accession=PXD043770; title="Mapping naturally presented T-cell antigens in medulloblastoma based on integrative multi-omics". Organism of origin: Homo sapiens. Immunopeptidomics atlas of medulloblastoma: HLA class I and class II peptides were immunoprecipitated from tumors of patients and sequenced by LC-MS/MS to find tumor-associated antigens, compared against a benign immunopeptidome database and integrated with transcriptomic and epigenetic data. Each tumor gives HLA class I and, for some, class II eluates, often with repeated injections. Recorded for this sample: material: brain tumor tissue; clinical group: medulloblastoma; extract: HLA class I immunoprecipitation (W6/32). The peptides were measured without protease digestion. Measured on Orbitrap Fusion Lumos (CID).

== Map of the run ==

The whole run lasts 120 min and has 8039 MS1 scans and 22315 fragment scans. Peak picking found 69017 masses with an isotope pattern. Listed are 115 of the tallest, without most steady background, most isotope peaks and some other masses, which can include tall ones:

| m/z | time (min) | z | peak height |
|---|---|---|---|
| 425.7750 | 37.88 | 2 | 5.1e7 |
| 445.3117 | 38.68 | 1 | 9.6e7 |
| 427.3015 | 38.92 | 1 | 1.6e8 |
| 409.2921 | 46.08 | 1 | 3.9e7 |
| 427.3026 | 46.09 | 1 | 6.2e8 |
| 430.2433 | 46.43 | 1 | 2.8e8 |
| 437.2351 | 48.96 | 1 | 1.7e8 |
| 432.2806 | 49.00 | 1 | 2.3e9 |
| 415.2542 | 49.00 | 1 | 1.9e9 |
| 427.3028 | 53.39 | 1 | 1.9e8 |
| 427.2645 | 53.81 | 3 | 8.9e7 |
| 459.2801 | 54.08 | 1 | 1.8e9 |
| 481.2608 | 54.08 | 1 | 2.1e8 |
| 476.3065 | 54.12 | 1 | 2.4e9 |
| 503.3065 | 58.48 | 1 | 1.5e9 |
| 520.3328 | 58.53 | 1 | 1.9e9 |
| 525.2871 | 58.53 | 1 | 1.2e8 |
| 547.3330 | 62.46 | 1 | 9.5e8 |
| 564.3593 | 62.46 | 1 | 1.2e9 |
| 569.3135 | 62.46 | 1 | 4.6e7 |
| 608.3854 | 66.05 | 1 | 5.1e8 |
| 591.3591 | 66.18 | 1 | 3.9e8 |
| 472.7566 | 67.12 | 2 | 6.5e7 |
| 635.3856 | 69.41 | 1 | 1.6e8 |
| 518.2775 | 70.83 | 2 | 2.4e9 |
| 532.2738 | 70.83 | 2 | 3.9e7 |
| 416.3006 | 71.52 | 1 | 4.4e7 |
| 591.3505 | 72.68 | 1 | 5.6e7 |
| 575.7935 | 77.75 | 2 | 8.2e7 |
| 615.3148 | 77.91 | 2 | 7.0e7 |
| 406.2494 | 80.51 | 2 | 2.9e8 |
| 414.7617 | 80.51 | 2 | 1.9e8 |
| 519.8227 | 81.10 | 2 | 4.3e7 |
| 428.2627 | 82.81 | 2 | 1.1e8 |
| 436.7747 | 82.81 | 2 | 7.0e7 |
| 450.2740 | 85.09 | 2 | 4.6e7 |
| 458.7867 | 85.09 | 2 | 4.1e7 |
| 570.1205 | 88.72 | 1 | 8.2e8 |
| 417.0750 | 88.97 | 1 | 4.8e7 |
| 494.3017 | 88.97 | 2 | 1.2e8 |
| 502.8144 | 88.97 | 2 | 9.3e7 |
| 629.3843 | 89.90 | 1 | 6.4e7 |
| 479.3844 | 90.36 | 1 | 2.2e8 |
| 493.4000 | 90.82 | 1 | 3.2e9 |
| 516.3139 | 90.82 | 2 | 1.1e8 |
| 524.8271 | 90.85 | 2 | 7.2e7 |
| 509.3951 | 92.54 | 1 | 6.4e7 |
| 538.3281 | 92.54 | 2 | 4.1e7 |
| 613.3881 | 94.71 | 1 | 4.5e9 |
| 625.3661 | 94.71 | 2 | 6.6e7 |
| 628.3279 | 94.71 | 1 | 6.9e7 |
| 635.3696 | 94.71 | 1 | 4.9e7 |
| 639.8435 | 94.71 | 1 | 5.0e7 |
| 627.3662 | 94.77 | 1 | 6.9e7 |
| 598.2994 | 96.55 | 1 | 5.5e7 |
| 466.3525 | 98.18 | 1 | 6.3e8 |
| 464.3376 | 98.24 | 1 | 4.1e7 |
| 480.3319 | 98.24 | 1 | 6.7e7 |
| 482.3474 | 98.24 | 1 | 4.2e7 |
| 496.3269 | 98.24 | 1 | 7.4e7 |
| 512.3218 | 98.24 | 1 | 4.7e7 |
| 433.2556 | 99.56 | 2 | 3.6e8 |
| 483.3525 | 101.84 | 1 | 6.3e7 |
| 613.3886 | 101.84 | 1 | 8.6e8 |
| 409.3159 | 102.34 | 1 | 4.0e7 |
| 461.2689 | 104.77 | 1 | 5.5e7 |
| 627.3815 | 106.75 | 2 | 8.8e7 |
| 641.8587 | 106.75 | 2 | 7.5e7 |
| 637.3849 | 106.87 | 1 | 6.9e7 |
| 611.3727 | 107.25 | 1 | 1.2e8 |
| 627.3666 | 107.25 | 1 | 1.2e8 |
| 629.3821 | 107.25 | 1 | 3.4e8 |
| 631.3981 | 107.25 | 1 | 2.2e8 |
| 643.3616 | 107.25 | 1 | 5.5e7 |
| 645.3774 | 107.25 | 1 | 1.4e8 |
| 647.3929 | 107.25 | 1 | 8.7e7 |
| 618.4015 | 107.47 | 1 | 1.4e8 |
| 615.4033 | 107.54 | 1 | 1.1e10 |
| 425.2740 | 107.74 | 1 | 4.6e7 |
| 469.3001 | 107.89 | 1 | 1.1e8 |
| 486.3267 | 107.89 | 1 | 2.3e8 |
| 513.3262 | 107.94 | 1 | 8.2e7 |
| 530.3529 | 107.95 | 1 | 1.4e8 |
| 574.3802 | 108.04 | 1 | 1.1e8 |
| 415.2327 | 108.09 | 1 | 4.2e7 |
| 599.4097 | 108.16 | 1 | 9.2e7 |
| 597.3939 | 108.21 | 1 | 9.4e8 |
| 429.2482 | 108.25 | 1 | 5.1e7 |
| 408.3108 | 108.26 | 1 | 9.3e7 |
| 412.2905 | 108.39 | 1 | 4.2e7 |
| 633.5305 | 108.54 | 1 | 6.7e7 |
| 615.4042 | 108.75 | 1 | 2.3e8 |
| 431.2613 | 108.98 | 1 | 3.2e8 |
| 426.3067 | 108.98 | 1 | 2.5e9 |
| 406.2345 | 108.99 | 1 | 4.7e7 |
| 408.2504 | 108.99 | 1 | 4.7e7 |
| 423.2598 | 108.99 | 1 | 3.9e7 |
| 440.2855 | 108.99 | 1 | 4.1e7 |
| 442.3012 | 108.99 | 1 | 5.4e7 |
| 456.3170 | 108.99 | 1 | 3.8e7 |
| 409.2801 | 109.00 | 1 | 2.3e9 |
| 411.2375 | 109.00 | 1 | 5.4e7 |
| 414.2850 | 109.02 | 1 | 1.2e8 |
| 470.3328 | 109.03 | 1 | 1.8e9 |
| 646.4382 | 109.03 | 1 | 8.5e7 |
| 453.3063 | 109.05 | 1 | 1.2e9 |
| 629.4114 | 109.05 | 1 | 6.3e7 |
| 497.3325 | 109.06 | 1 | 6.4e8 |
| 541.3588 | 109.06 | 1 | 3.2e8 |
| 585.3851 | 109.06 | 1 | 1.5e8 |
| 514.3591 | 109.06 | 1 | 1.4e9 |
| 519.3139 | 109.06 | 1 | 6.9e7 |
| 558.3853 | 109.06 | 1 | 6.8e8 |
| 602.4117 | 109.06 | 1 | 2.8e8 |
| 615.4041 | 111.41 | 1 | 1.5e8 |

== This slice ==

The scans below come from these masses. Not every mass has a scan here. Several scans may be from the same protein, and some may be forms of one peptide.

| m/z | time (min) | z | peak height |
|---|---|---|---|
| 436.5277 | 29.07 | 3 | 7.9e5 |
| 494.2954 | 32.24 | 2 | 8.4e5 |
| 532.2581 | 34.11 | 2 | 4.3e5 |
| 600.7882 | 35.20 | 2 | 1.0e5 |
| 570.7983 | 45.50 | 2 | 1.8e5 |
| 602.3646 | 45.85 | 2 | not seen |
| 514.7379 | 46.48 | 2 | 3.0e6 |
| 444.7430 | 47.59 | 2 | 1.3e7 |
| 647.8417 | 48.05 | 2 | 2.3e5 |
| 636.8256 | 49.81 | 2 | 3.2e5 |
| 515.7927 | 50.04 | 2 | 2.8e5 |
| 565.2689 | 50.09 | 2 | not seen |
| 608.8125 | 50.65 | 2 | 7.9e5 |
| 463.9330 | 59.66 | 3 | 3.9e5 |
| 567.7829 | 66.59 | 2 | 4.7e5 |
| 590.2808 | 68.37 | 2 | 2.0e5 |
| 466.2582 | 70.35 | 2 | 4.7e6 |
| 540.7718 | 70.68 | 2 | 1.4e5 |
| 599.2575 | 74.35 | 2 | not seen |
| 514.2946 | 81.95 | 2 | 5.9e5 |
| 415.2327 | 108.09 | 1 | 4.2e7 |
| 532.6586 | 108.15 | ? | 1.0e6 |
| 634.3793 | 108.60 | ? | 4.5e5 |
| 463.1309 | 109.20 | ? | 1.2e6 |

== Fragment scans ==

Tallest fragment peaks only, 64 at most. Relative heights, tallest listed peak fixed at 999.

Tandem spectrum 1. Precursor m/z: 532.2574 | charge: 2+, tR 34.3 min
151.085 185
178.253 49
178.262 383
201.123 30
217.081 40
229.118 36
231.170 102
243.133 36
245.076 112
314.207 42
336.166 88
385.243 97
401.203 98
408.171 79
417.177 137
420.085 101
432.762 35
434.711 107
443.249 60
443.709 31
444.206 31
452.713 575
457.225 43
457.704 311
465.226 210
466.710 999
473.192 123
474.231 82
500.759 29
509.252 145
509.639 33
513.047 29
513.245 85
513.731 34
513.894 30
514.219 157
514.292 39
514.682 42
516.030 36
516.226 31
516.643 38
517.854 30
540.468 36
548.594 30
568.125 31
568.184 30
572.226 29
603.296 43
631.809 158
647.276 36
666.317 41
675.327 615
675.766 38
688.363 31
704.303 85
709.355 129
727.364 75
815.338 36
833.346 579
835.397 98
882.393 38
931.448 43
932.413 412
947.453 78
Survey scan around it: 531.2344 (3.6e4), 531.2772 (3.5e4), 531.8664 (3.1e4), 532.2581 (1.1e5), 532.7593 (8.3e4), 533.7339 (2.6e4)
Proposed sequence: VEM[Oxidation]RDGEVI
Probability: 0.99
Protein: Glial fibrillary acidic protein (GFAP, P14136)
Ions assigned: a2 at 201.12; b2 at 229.12; y2 at 231.17; b7-H2O(2+) at 408.17; b7(2+) at 417.18; b8-H2O(2+) at 457.70; b8(2+) at 466.71; b5 at 647.28; y6 at 688.36; b6 at 704.30; b7-H2O at 815.34; b7 at 833.35; y7 at 835.40; b8 at 932.41

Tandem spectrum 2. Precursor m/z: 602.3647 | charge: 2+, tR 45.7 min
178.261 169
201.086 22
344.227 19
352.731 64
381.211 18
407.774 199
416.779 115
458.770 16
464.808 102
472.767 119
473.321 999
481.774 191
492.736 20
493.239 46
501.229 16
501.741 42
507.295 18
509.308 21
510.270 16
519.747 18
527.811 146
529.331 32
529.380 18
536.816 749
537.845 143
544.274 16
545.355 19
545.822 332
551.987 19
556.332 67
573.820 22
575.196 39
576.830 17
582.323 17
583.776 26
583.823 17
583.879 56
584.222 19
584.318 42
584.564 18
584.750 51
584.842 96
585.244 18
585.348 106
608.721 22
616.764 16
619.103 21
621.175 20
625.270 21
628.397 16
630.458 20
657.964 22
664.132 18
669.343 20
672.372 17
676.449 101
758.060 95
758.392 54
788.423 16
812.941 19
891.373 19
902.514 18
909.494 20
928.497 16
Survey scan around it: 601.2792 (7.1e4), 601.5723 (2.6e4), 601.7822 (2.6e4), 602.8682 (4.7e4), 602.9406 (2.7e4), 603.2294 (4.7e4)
Proposed sequence: EEIRFLRKI
Probability: 0.99
Protein: Glial fibrillary acidic protein (GFAP, P14136)
Ions assigned: y6(2+) at 416.78; y7-NH3(2+) at 464.81; b7(2+) at 472.77; y7(2+) at 473.32; b4-H2O at 510.27; b8-H2O(2+) at 527.81; y8-NH3(2+) at 529.33; y4 at 529.38; b8(2+) at 536.82; y8(2+) at 537.85; internal FLRK at 545.36; y5 at 676.45; b6 at 788.42

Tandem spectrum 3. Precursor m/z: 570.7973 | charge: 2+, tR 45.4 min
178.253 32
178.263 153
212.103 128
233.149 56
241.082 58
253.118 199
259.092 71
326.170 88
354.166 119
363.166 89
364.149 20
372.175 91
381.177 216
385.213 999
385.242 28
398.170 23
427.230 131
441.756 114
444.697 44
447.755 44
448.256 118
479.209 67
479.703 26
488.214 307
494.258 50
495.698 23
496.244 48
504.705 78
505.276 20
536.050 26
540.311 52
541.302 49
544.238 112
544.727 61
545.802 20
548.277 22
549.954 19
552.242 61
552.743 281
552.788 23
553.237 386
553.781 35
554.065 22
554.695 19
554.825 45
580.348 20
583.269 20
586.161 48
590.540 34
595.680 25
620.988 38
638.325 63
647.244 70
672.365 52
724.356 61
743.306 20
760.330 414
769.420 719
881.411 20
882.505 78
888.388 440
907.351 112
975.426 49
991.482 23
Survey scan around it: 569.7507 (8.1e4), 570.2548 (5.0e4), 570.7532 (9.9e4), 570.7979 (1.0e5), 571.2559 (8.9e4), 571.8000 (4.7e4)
Proposed sequence: EEIPNPSNKL
Probability: 0.99
Protein: Importin-13 (IPO13, O94829)
Ions assigned: b2-H2O at 241.08; b2 at 259.09; b3-H2O at 354.17; b3 at 372.18; y7(2+) at 385.21; internal PSNK at 427.23; y8(2+) at 441.76; b9-H2O(2+) at 496.24; y5-H2O at 540.31; y5-NH3 at 541.30; b5 at 583.27; internal PNPSNK at 638.33; y6 at 672.37; y7 at 769.42; y8 at 882.51; b9-H2O at 991.48
Likely co-fragmented peptide: QENM[Oxidation]QIQSF [z=2] - y2 at 253.12; y3 at 381.18; y4 at 494.26; b5 at 647.24; b6 at 760.33; b7 at 888.39

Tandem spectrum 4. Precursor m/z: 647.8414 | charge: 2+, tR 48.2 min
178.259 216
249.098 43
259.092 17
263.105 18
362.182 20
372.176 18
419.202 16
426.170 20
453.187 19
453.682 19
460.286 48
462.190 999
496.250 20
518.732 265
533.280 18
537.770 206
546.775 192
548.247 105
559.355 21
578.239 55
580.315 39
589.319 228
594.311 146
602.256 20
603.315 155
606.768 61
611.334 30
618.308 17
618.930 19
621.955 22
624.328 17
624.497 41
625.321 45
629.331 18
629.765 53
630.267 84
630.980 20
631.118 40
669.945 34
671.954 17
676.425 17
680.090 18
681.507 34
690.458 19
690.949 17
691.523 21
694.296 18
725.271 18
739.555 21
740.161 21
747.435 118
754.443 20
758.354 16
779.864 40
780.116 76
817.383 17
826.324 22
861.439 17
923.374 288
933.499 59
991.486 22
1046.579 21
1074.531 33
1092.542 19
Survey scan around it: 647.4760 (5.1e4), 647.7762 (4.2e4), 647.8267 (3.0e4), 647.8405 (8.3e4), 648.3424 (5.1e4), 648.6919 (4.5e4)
Proposed sequence: [Gln->pyro-Glu]-QHLGESTVRTIA
Probability: 0.99
Protein: ATP synthase F(1) complex subunit beta, mitochondrial (ATP5F1B, P06576)
Ions assigned: b2 at 249.10; b3 at 362.18; b4 at 419.20; y4 at 460.29; b9(2+) at 496.25; b10-H2O(2+) at 537.77; b10(2+) at 546.78; b5 at 548.25; y5 at 559.36; b11-H2O(2+) at 594.31; b11(2+) at 603.32; y7 at 747.44; b8-H2O at 817.38; y9 at 933.50; b9 at 991.49; y10 at 1046.58; b10-H2O at 1074.53; b10 at 1092.54

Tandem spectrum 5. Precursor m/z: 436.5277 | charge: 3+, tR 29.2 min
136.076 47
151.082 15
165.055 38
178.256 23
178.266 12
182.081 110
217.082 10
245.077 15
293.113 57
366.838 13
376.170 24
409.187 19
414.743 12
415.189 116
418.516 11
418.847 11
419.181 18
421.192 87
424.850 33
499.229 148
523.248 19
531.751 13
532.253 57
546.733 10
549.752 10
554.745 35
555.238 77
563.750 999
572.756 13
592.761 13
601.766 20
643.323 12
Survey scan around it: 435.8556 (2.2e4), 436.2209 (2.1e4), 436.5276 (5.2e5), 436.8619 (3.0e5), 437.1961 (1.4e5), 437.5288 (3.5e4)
Proposed sequence: DEM[Oxidation]ARHLQEY
Probability: 0.90
Protein: Glial fibrillary acidic protein (GFAP, P14136)
Ions assigned: Y immonium at 136.08; y1 at 182.08; a2 at 217.08; b2 at 245.08; y2-H2O at 293.11; b8(2+) at 499.23; y8-H2O(2+) at 523.25; y8(2+) at 532.25; b9-H2O(2+) at 554.75; b9-NH3(2+) at 555.24; b9(2+) at 563.75

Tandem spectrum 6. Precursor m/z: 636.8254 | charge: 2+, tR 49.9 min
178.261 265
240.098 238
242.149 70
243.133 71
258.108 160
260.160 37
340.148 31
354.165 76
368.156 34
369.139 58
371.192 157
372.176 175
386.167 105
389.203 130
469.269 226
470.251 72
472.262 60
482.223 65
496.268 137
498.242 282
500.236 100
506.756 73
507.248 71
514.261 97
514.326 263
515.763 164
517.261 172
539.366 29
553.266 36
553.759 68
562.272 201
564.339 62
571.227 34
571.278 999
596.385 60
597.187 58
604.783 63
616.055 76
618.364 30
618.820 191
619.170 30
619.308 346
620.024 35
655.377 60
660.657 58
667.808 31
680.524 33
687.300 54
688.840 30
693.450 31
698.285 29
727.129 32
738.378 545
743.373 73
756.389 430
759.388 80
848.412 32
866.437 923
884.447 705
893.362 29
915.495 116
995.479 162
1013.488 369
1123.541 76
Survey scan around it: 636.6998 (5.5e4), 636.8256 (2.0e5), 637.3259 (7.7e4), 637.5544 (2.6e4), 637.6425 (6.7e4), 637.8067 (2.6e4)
Proposed sequence: EEVRELQEQL
Probability: 0.99
Protein: Glial fibrillary acidic protein (GFAP, P14136)
Ions assigned: internal QE-H2O at 240.10; y2-H2O at 242.15; y2-NH3 at 243.13; internal QE at 258.11; y2 at 260.16; b3-H2O at 340.15; internal QEQ-H2O at 368.16; y3-H2O at 371.19; y3-NH3 at 372.18; internal QEQ at 386.17; y3 at 389.20; b8-H2O(2+) at 498.24; y4-NH3 at 500.24; b8(2+) at 507.25; b4 at 514.26; y4 at 517.26; b9-H2O(2+) at 562.27; b9(2+) at 571.28; b6-H2O at 738.38; b6 at 756.39; y6 at 759.39; b7-H2O at 866.44; b7 at 884.45; y7 at 915.50; b8-H2O at 995.48; b8 at 1013.49; b9-H2O at 1123.54

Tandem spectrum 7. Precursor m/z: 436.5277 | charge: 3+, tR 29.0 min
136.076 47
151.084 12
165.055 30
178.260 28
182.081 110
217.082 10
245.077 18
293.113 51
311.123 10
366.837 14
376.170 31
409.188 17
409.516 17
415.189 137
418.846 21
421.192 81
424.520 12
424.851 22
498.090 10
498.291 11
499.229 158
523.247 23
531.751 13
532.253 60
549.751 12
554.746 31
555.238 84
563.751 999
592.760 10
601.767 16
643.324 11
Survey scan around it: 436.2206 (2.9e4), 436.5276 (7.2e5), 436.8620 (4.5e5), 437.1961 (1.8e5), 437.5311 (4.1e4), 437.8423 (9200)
Same precursor as scan 5 and at about the same time. Shared peaks include that scan's b2, b8(2+), b9(2+), y1 and y8(2+).
Proposed sequence: DEM[Oxidation]ARHLQEY
Probability: 0.90
Protein: Glial fibrillary acidic protein (GFAP, P14136)
Ions assigned: Y immonium at 136.08; y1 at 182.08; a2 at 217.08; b2 at 245.08; y2-H2O at 293.11; y2 at 311.12; b8(2+) at 499.23; y8-H2O(2+) at 523.25; y8(2+) at 532.25; b9-H2O(2+) at 554.75; b9-NH3(2+) at 555.24; b9(2+) at 563.75

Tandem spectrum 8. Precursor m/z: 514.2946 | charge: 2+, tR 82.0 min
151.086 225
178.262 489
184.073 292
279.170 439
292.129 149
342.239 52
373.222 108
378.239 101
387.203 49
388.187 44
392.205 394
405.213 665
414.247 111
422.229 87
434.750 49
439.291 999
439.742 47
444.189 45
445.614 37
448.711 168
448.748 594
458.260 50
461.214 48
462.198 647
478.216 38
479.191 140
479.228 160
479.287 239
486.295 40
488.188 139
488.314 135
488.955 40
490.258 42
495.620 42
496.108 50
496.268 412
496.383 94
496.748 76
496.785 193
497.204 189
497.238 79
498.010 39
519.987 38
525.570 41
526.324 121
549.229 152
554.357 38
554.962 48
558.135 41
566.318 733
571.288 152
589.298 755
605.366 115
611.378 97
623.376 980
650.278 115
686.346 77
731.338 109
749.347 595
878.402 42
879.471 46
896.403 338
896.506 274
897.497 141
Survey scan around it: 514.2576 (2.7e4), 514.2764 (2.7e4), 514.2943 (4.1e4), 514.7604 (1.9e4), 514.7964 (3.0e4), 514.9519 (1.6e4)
Proposed sequence: QYLPSPPLL
Probability: 0.99
Protein: G protein-activated inward rectifier potassium channel 4 (KCNJ5, P48544)
Ions assigned: b2 at 292.13; y3 at 342.24; b3-H2O at 387.20; b3-NH3 at 388.19; b3 at 405.21; y4 at 439.29; y5 at 526.32; b5-H2O at 571.29; b5 at 589.30; y6-H2O at 605.37; y6 at 623.38; b6 at 686.35

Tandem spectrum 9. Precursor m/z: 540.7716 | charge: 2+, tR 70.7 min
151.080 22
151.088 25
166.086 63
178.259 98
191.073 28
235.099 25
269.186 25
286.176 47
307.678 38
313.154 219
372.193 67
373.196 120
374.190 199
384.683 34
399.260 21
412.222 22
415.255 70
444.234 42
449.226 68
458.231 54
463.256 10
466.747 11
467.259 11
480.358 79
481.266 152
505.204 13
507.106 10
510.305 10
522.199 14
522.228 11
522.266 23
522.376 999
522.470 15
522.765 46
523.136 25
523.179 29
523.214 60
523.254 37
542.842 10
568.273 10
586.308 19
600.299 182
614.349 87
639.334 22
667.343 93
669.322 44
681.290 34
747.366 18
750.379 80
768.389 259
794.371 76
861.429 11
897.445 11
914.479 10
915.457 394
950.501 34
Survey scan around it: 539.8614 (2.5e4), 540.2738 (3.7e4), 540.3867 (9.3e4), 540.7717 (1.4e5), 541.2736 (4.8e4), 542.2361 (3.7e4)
Proposed sequence: TSEHLTVFF
Probability: 0.45
Not ruled out: SETHLTVFF [0.35]
Different peptides fit this precursor.
Ions assigned (best match): y1 at 166.09; y2 at 313.15; y3 at 412.22; b8-H2O(2+) at 449.23; b8(2+) at 458.23; b5 at 568.27; b6 at 669.32; b7-H2O at 750.38; b7 at 768.39; b8-H2O at 897.45; b8 at 915.46
Likely co-fragmented peptide: AEQLGTFTTL [z=2] - y4 at 481.27; b6 at 600.30; y6 at 639.33; b7 at 747.37

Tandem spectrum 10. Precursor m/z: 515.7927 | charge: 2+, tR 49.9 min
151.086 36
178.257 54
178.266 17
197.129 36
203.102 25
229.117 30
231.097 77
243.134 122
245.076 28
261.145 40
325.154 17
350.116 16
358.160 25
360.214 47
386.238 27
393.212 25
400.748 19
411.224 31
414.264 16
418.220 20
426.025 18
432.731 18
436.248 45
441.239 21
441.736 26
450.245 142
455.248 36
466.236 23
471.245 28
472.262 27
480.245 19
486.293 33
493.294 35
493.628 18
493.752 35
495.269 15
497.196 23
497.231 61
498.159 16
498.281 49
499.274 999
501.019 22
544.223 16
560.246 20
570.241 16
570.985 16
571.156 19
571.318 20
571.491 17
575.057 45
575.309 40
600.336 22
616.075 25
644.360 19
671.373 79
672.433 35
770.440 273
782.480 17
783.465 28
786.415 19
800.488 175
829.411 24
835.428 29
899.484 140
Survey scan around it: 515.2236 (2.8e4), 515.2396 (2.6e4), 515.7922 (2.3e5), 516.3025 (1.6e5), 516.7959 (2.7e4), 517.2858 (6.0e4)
Proposed sequence: TEQKLAVEI
Probability: 0.99
Protein: Nesprin-1 (SYNE1, Q8NF91)
Ions assigned: a2 at 203.10; b2 at 231.10; y2-H2O at 243.13; y2 at 261.15; y3 at 360.21; y7(2+) at 400.75; b8-H2O(2+) at 441.24; b8-NH3(2+) at 441.74; b8(2+) at 450.25; b5 at 600.34; b6 at 671.37; y6 at 672.43; b7 at 770.44; y7-H2O at 782.48; y7-NH3 at 783.47; y7 at 800.49; b8 at 899.48

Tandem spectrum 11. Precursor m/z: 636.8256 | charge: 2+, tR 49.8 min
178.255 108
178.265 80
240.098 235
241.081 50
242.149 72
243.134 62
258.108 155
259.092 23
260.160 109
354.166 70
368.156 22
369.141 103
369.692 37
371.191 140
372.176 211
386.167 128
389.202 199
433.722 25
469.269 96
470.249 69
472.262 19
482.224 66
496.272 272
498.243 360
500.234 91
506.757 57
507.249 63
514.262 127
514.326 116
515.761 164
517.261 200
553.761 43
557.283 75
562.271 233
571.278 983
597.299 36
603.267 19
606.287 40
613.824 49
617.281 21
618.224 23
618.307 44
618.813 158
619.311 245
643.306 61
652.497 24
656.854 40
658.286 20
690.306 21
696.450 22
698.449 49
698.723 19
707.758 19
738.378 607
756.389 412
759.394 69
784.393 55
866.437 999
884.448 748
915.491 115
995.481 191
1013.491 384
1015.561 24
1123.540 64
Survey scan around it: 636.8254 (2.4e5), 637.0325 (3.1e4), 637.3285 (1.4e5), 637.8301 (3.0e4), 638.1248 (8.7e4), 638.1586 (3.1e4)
Same precursor as scan 6 and at about the same time. The peaks in common include scan 6's b8, b8(2+), b9(2+), y2, y3, y4, y6 and y7.
Proposed sequence: EEVRELQEQL
Probability: 0.99
Protein: Glial fibrillary acidic protein (GFAP, P14136)
Ions assigned: internal QE-H2O at 240.10; b2-H2O at 241.08; y2-H2O at 242.15; y2-NH3 at 243.13; internal QE at 258.11; b2 at 259.09; y2 at 260.16; internal QEQ-H2O at 368.16; b6-H2O(2+) at 369.69; y3-H2O at 371.19; y3-NH3 at 372.18; internal QEQ at 386.17; y3 at 389.20; b7-H2O(2+) at 433.72; b8-H2O(2+) at 498.24; y4-NH3 at 500.23; b8(2+) at 507.25; b4 at 514.26; y4 at 517.26; b9-H2O(2+) at 562.27; b9(2+) at 571.28; b5 at 643.31; b6-H2O at 738.38; b6 at 756.39; y6 at 759.39; b7-H2O at 866.44; b7 at 884.45; y7 at 915.49; b8-H2O at 995.48; b8 at 1013.49; b9-H2O at 1123.54

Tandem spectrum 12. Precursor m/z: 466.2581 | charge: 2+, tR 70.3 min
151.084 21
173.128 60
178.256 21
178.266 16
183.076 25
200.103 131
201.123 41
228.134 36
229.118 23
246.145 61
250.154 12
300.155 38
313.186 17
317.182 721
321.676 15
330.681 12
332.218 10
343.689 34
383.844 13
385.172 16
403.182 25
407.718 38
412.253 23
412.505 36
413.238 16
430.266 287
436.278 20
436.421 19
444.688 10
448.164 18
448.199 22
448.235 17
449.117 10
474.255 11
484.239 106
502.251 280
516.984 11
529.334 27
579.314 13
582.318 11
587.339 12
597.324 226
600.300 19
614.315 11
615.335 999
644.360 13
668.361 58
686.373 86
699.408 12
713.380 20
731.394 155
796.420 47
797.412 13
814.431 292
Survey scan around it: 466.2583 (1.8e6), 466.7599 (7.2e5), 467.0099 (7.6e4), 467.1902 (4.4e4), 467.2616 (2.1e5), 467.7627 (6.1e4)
Proposed sequence: SISDVIAQV
Probability: 0.99
Protein: Mineralization regulator ANKH (ANKH, Q9HCJ1)
Ions assigned: a2 at 173.13; internal AQ at 200.10; b2 at 201.12; y2-H2O at 228.13; y2-NH3 at 229.12; y2 at 246.15; y3-NH3 at 300.16; internal IAQ at 313.19; y3 at 317.18; b4-H2O at 385.17; b4 at 403.18; y4-H2O at 412.25; y4-NH3 at 413.24; y4 at 430.27; a5 at 474.26; b5-H2O at 484.24; b5 at 502.25; y5 at 529.33; a6 at 587.34; b6-H2O at 597.32; b6 at 615.34; y6 at 644.36; b7-H2O at 668.36; b7 at 686.37; y7-H2O at 713.38; y7 at 731.39; b8-H2O at 796.42; b8 at 814.43

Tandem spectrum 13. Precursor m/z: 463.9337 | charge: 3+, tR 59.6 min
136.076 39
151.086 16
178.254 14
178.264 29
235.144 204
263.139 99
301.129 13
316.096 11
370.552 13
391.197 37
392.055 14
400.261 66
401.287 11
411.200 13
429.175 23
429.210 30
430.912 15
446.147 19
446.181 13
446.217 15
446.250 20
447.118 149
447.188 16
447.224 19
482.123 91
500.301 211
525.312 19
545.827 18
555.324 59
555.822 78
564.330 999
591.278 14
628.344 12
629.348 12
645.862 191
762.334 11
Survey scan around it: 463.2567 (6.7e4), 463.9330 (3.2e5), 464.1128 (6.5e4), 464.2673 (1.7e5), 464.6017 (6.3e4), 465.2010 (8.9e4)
Proposed sequence: VYQAELRELRL
Probability: 0.99
Protein: Glial fibrillary acidic protein (GFAP, P14136)
Ions assigned: Y immonium at 136.08; a2 at 235.14; b2 at 263.14; b3 at 391.20; y6(2+) at 400.26; y3 at 401.29; y10(3+) at 430.91; y8(2+) at 500.30; y9-H2O(2+) at 555.32; y9-NH3(2+) at 555.82; y9(2+) at 564.33; b5 at 591.28; y10(2+) at 645.86

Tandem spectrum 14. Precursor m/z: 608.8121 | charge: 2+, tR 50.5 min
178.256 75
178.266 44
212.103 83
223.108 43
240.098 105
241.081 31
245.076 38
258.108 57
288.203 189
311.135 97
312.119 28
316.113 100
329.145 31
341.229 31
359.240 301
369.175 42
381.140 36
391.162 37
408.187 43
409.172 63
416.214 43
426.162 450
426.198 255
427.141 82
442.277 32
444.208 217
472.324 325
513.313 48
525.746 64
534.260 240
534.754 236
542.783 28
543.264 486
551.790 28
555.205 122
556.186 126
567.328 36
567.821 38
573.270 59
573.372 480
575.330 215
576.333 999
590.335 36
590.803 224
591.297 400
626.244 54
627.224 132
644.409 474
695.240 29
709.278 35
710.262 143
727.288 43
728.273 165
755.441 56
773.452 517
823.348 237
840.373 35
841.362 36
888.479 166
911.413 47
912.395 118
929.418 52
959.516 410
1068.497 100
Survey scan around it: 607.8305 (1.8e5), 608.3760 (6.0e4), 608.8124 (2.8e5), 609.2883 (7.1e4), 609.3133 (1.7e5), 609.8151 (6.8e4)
Proposed sequence: QEADEATLARL
Probability: 0.99
Protein: Glial fibrillary acidic protein (GFAP, P14136)
Ions assigned: b2-H2O at 240.10; b2-NH3 at 241.08; internal DE at 245.08; b2 at 258.11; y2 at 288.20; b3-H2O at 311.14; b3-NH3 at 312.12; internal EAD at 316.11; b3 at 329.15; y3-H2O at 341.23; y3 at 359.24; b4-H2O at 426.16; internal TLAR at 442.28; y4 at 472.32; b10-H2O(2+) at 534.26; b10-NH3(2+) at 534.75; b10(2+) at 543.26; b5-H2O at 555.21; b5-NH3 at 556.19; y5 at 573.37; b6-H2O at 626.24; b6-NH3 at 627.22; y6 at 644.41; b7-H2O at 727.29; b7-NH3 at 728.27; y7-H2O at 755.44; y7 at 773.45; b8-H2O at 840.37; b8-NH3 at 841.36; y8 at 888.48; b9-H2O at 911.41; b9-NH3 at 912.40; b9 at 929.42; y9 at 959.52; b10-NH3 at 1068.50

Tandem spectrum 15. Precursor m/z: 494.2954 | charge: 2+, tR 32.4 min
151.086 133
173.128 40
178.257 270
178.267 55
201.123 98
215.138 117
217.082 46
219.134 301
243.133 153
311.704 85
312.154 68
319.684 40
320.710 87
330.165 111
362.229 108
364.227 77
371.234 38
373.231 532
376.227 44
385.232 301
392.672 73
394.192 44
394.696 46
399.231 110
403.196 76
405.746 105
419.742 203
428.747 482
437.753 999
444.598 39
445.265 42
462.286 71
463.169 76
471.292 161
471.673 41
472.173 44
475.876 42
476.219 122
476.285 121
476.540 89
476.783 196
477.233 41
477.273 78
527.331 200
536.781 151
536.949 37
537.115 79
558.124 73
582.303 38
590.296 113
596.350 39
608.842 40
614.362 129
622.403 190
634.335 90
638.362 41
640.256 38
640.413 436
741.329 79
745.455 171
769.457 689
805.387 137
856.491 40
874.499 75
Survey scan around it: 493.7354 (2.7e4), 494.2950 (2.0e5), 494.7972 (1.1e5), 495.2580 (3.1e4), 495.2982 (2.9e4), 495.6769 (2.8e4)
Proposed sequence: LERKIESL
Probability: 0.95
Not ruled out: IERKLESL [0.05]
These differ only by I and L, which have the same mass.
Protein: Glial fibrillary acidic protein (GFAP, P14136) (or a close relative)
Ions assigned (best match): y2-H2O at 201.12; a2 at 215.14; internal ES at 217.08; y2 at 219.13; b2 at 243.13; b5-H2O(2+) at 311.70; b5(2+) at 320.71; y3-H2O at 330.17; y6-H2O(2+) at 364.23; y6(2+) at 373.23; b6-H2O(2+) at 376.23; b6(2+) at 385.23; b3 at 399.23; b7-H2O(2+) at 419.74; b7(2+) at 428.75; y7(2+) at 437.75; b4 at 527.33; b5-H2O at 622.40; b5 at 640.41; y6 at 745.46; b6 at 769.46; b7 at 856.49; y7 at 874.50

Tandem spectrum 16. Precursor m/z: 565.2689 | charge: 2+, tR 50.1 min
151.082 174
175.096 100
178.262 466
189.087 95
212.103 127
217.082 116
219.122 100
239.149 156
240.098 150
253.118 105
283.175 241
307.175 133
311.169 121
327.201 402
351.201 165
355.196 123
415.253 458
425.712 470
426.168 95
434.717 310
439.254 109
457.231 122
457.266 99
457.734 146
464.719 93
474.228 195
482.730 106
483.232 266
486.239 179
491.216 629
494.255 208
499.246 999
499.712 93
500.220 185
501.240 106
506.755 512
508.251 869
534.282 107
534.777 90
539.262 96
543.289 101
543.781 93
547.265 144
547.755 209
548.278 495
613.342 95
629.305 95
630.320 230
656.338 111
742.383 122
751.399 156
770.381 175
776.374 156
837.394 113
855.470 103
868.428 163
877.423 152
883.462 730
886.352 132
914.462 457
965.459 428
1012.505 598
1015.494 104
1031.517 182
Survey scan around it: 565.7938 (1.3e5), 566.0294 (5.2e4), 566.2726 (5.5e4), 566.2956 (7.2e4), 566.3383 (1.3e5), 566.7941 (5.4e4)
Proposed sequence: SEKHFFTSF
Probability: 0.90
Protein: Protein Aster-A (GRAMD1A, Q96CP6) (or a close relative)
Ions assigned: a2 at 189.09; b2 at 217.08; y2 at 253.12; y7(2+) at 457.23; b8(2+) at 482.73; y4-H2O at 483.23; y4 at 501.24; b5 at 629.31; b6 at 776.37; b7 at 877.42

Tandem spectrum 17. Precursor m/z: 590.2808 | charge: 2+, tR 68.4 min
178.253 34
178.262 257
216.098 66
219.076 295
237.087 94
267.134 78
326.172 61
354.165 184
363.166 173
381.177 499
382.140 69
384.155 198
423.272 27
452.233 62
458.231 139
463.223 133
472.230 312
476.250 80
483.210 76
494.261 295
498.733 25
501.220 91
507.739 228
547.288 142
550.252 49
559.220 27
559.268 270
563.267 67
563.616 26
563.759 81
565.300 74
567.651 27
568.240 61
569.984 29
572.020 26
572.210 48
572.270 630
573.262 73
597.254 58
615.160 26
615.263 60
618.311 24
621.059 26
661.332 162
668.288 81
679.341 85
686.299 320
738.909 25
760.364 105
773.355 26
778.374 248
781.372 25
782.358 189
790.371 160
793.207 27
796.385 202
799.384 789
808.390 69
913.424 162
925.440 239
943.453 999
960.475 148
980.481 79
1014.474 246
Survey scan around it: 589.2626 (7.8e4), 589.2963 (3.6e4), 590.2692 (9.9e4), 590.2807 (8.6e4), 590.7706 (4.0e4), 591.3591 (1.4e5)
Proposed sequence: EEIENAINTF
Probability: 0.99
Protein: Coiled-coil domain-containing protein 112 (CCDC112, Q8NEF3)
Ions assigned: internal NT at 216.10; y2 at 267.13; b3-H2O at 354.17; y3-H2O at 363.17; y3 at 381.18; y4-H2O at 476.25; b4-H2O at 483.21; y4 at 494.26; b4 at 501.22; y5-H2O at 547.29; y5 at 565.30; b5-H2O at 597.25; b5 at 615.26; y6-H2O at 661.33; b6-H2O at 668.29; y6 at 679.34; b6 at 686.30; b7-H2O at 781.37; b7-NH3 at 782.36; y7-H2O at 790.37; b7 at 799.38; y7 at 808.39; b8 at 913.42; b9 at 1014.47

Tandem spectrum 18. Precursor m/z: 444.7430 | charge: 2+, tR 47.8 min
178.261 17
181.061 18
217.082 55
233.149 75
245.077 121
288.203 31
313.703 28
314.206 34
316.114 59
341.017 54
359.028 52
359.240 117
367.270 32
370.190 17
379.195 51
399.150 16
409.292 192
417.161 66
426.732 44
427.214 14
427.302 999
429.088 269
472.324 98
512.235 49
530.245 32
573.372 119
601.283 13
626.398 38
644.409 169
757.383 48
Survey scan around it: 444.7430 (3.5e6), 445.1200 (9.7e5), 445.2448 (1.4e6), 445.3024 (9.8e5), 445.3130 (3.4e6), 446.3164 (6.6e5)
Compared with scan 14, the neutral mass is about 328.14 Da lighter. Shared peaks include that scan's y2, y3, y4, y5 and y6. Moved by the same mass, divided by the ion's charge: scan 14's b9 to 601.28 (b6 here), b10(2+) to 379.20 (b7(2+) here).
Proposed sequence: DEATLARL
Probability: 0.99
Protein: Glial fibrillary acidic protein (GFAP, P14136)
Ions assigned: a2 at 217.08; b2 at 245.08; y2 at 288.20; y6-H2O(2+) at 313.70; b3 at 316.11; y3 at 359.24; b7-H2O(2+) at 370.19; b7(2+) at 379.20; b4-H2O at 399.15; b4 at 417.16; y4 at 472.32; b5-H2O at 512.24; b5 at 530.25; y5 at 573.37; b6 at 601.28; y6-H2O at 626.40; y6 at 644.41; b7 at 757.38

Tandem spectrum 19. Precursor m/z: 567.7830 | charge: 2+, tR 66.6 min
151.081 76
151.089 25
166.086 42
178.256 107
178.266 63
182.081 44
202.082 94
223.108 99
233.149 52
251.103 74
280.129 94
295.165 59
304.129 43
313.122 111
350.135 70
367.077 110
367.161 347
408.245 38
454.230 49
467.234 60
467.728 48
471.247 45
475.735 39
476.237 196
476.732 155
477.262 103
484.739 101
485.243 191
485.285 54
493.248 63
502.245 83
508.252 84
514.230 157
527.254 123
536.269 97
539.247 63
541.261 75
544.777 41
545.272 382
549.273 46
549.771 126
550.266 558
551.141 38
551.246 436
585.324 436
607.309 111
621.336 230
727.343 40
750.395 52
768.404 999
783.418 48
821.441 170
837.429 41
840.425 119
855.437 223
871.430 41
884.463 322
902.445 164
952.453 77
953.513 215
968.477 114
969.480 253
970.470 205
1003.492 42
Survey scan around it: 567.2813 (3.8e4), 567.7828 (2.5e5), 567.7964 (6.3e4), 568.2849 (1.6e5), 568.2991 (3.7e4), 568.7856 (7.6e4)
Proposed sequence: SYTRLFSNF
Probability: 0.99
Protein: Upstream-binding protein 1 (UBP1, Q9NZI7)
Ions assigned: y1 at 166.09; internal SN at 202.08; a2 at 223.11; b2 at 251.10; y2 at 280.13; y3-NH3 at 350.14; y3 at 367.16; b8-H2O(2+) at 476.24; b8-NH3(2+) at 476.73; b8(2+) at 485.24; b4 at 508.25; y4 at 514.23; b5 at 621.34; b6-H2O at 750.40; b6 at 768.40; y6 at 783.42; b7-H2O at 837.43; b7 at 855.44; y7 at 884.46; b8-NH3 at 952.45; b8 at 969.48

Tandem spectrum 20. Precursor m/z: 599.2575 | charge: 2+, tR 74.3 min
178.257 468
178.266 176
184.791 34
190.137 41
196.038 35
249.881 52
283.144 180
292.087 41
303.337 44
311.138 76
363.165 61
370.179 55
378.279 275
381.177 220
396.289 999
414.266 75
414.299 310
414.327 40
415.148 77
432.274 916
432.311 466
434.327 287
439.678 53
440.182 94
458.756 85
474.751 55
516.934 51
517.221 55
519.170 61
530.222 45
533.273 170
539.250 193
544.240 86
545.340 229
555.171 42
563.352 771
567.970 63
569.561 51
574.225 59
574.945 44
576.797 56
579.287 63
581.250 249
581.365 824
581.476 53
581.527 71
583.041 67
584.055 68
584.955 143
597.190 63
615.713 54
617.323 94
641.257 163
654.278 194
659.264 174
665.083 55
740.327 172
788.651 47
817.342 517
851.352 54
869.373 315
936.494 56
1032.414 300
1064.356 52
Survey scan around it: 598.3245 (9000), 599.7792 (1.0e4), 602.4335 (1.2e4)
Proposed sequence: FYEVDYNTF
Probability: 0.99
Protein: G protein-activated inward rectifier potassium channel 4 (KCNJ5, P48544)
Ions assigned: a2 at 283.14; b2 at 311.14; y3-H2O at 363.17; y3 at 381.18; b3 at 440.18; b4 at 539.25; y4 at 544.24; y5-H2O at 641.26; b5 at 654.28; y5 at 659.26; y6-H2O at 740.33; b6 at 817.34; y7-H2O at 869.37

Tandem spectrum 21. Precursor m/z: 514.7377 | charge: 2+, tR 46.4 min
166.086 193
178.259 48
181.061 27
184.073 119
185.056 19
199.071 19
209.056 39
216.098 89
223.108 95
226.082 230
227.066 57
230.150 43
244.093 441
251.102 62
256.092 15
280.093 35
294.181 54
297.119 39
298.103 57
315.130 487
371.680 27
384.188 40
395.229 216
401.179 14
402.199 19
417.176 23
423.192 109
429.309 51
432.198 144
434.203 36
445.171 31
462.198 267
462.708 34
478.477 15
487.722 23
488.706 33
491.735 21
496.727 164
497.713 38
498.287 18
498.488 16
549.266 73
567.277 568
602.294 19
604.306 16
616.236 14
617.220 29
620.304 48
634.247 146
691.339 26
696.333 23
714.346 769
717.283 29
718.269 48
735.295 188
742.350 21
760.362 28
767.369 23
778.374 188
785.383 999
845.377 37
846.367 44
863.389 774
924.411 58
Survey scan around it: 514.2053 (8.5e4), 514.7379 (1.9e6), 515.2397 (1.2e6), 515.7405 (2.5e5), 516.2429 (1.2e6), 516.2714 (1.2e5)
Proposed sequence: NEAFGDTKF
Probability: 0.99
Protein: Transcription intermediary factor 1-beta (TRIM28, Q13263)
Ions assigned: y1 at 166.09; a2 at 216.10; b2-H2O at 226.08; b2-NH3 at 227.07; internal TK at 230.15; b2 at 244.09; y2 at 294.18; b3-H2O at 297.12; b3-NH3 at 298.10; b3 at 315.13; y7-H2O(2+) at 384.19; y3 at 395.23; internal GDTK at 402.20; b8-H2O(2+) at 423.19; b8(2+) at 432.20; a4 at 434.20; b4-NH3 at 445.17; b4 at 462.20; y5-H2O at 549.27; y5 at 567.28; b6-H2O at 616.24; b6-NH3 at 617.22; b6 at 634.25; y6-H2O at 696.33; y6 at 714.35; b7-H2O at 717.28; b7-NH3 at 718.27; b7 at 735.30; y7-H2O at 767.37; y7 at 785.38; b8-H2O at 845.38; b8-NH3 at 846.37; b8 at 863.39

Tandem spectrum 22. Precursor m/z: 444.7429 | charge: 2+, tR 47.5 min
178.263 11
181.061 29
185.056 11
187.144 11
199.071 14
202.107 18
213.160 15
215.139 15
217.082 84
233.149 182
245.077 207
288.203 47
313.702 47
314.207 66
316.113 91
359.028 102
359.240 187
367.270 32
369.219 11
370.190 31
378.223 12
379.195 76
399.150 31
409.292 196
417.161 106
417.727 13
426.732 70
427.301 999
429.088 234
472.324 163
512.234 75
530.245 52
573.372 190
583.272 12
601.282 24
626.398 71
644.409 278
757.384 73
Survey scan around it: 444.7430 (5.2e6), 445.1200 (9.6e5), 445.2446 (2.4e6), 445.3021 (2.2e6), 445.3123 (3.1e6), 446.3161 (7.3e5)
The same precursor as scan 18 and at about the same time. Shared peaks include scan 18's b6, b7, b7(2+), y2, y3, y4, y5 and y6.
Proposed sequence: DEATLARL
Probability: 0.99
Protein: Glial fibrillary acidic protein (GFAP, P14136)
Ions assigned: internal TL-CO at 187.14; internal TL at 215.14; a2 at 217.08; b2 at 245.08; y2 at 288.20; y6-H2O(2+) at 313.70; b3 at 316.11; y3 at 359.24; b7-H2O(2+) at 370.19; y7-H2O(2+) at 378.22; b7(2+) at 379.20; b4-H2O at 399.15; b4 at 417.16; y4 at 472.32; b5-H2O at 512.23; b5 at 530.25; y5 at 573.37; b6-H2O at 583.27; b6 at 601.28; y6-H2O at 626.40; y6 at 644.41; b7 at 757.38

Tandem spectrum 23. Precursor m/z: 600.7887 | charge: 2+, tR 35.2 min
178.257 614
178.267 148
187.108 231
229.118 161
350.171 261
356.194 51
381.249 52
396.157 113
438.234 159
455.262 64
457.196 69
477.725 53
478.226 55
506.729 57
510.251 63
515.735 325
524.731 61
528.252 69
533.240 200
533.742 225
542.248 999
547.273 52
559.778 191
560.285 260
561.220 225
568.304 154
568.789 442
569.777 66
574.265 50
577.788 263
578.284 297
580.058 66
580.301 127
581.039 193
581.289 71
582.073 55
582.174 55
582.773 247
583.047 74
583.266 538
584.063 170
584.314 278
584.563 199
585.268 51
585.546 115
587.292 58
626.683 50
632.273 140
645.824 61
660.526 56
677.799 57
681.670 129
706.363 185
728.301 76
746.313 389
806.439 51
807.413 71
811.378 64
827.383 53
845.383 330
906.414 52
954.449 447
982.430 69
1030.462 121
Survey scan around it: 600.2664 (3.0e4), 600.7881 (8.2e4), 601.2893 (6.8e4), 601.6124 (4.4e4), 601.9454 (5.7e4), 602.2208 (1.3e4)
Proposed sequence: GLGQVNHTM[Oxidation]EV
Probability: 0.99
Protein: Protein NDRG4 (NDRG4, Q9ULP0)
Ions assigned: y2-H2O at 229.12; b4 at 356.19; b5-NH3 at 438.23; b5 at 455.26; b9(2+) at 477.73; b9(2+)+i at 478.23; y9-H2O(2+) at 506.73; y9(2+) at 515.74; b10-H2O(2+) at 533.24; b10-NH3(2+) at 533.74; b10(2+) at 542.25; parent-CH4SO(2+) at 568.79; y5 at 632.27; b7 at 706.36; y6-H2O at 728.30; y6 at 746.31; b8 at 807.41; y7 at 845.38; b9 at 954.45; y9 at 1030.46

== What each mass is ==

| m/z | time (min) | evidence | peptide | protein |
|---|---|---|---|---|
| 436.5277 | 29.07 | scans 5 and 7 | DEM[Oxidation]ARHLQEY | GFAP |
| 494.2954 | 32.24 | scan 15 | LERKIESL | GFAP (or a close relative) |
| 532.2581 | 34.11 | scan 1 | VEM[Oxidation]RDGEVI | GFAP |
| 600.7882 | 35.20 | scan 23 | GLGQVNHTM[Oxidation]EV | NDRG4 |
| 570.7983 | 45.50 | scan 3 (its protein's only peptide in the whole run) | EEIPNPSNKL | IPO13 (rests on one peptide) |
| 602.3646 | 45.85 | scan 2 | EEIRFLRKI | GFAP |
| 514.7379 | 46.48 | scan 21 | NEAFGDTKF | TRIM28 |
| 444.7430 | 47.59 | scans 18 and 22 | DEATLARL | GFAP |
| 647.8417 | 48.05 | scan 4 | [Gln->pyro-Glu]-QHLGESTVRTIA | ATP5F1B |
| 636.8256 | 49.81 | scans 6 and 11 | EEVRELQEQL | GFAP |
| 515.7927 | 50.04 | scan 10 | TEQKLAVEI | SYNE1 |
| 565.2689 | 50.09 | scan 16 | SEKHFFTSF | GRAMD1A (or a close relative) |
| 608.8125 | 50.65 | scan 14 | QEADEATLARL | GFAP |
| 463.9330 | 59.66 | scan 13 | VYQAELRELRL | GFAP |
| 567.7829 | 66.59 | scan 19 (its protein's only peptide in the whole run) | SYTRLFSNF | UBP1 (rests on one peptide) |
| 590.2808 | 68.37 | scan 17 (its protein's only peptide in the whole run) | EEIENAINTF | CCDC112 (rests on one peptide) |
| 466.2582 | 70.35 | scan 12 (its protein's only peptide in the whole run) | SISDVIAQV | ANKH (rests on one peptide) |
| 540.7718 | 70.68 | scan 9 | TSEHLTVFF (only a guess) | - |
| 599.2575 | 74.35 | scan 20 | FYEVDYNTF | KCNJ5 |
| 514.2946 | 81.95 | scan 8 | QYLPSPPLL | KCNJ5 |
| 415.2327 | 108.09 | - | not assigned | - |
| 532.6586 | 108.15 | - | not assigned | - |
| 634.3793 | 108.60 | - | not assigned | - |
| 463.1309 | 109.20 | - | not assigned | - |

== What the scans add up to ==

- Scans 1, 2, 5, 6, 7, 11, 13, 14, 15, 18 and 22: 8 peptides of Glial fibrillary acidic protein (GFAP, P14136). These scans cover residues 115-125, 174-184, 186-193, 195-203, 206-215, 340-349 and 413-421 of its 432 residues. 1 of the peptides could also come from a close relative.
- Scans 8 and 20: 2 peptides of G protein-activated inward rectifier potassium channel 4 (KCNJ5, P48544). These scans cover residues 343-351 and 378-386 of its 419 residues.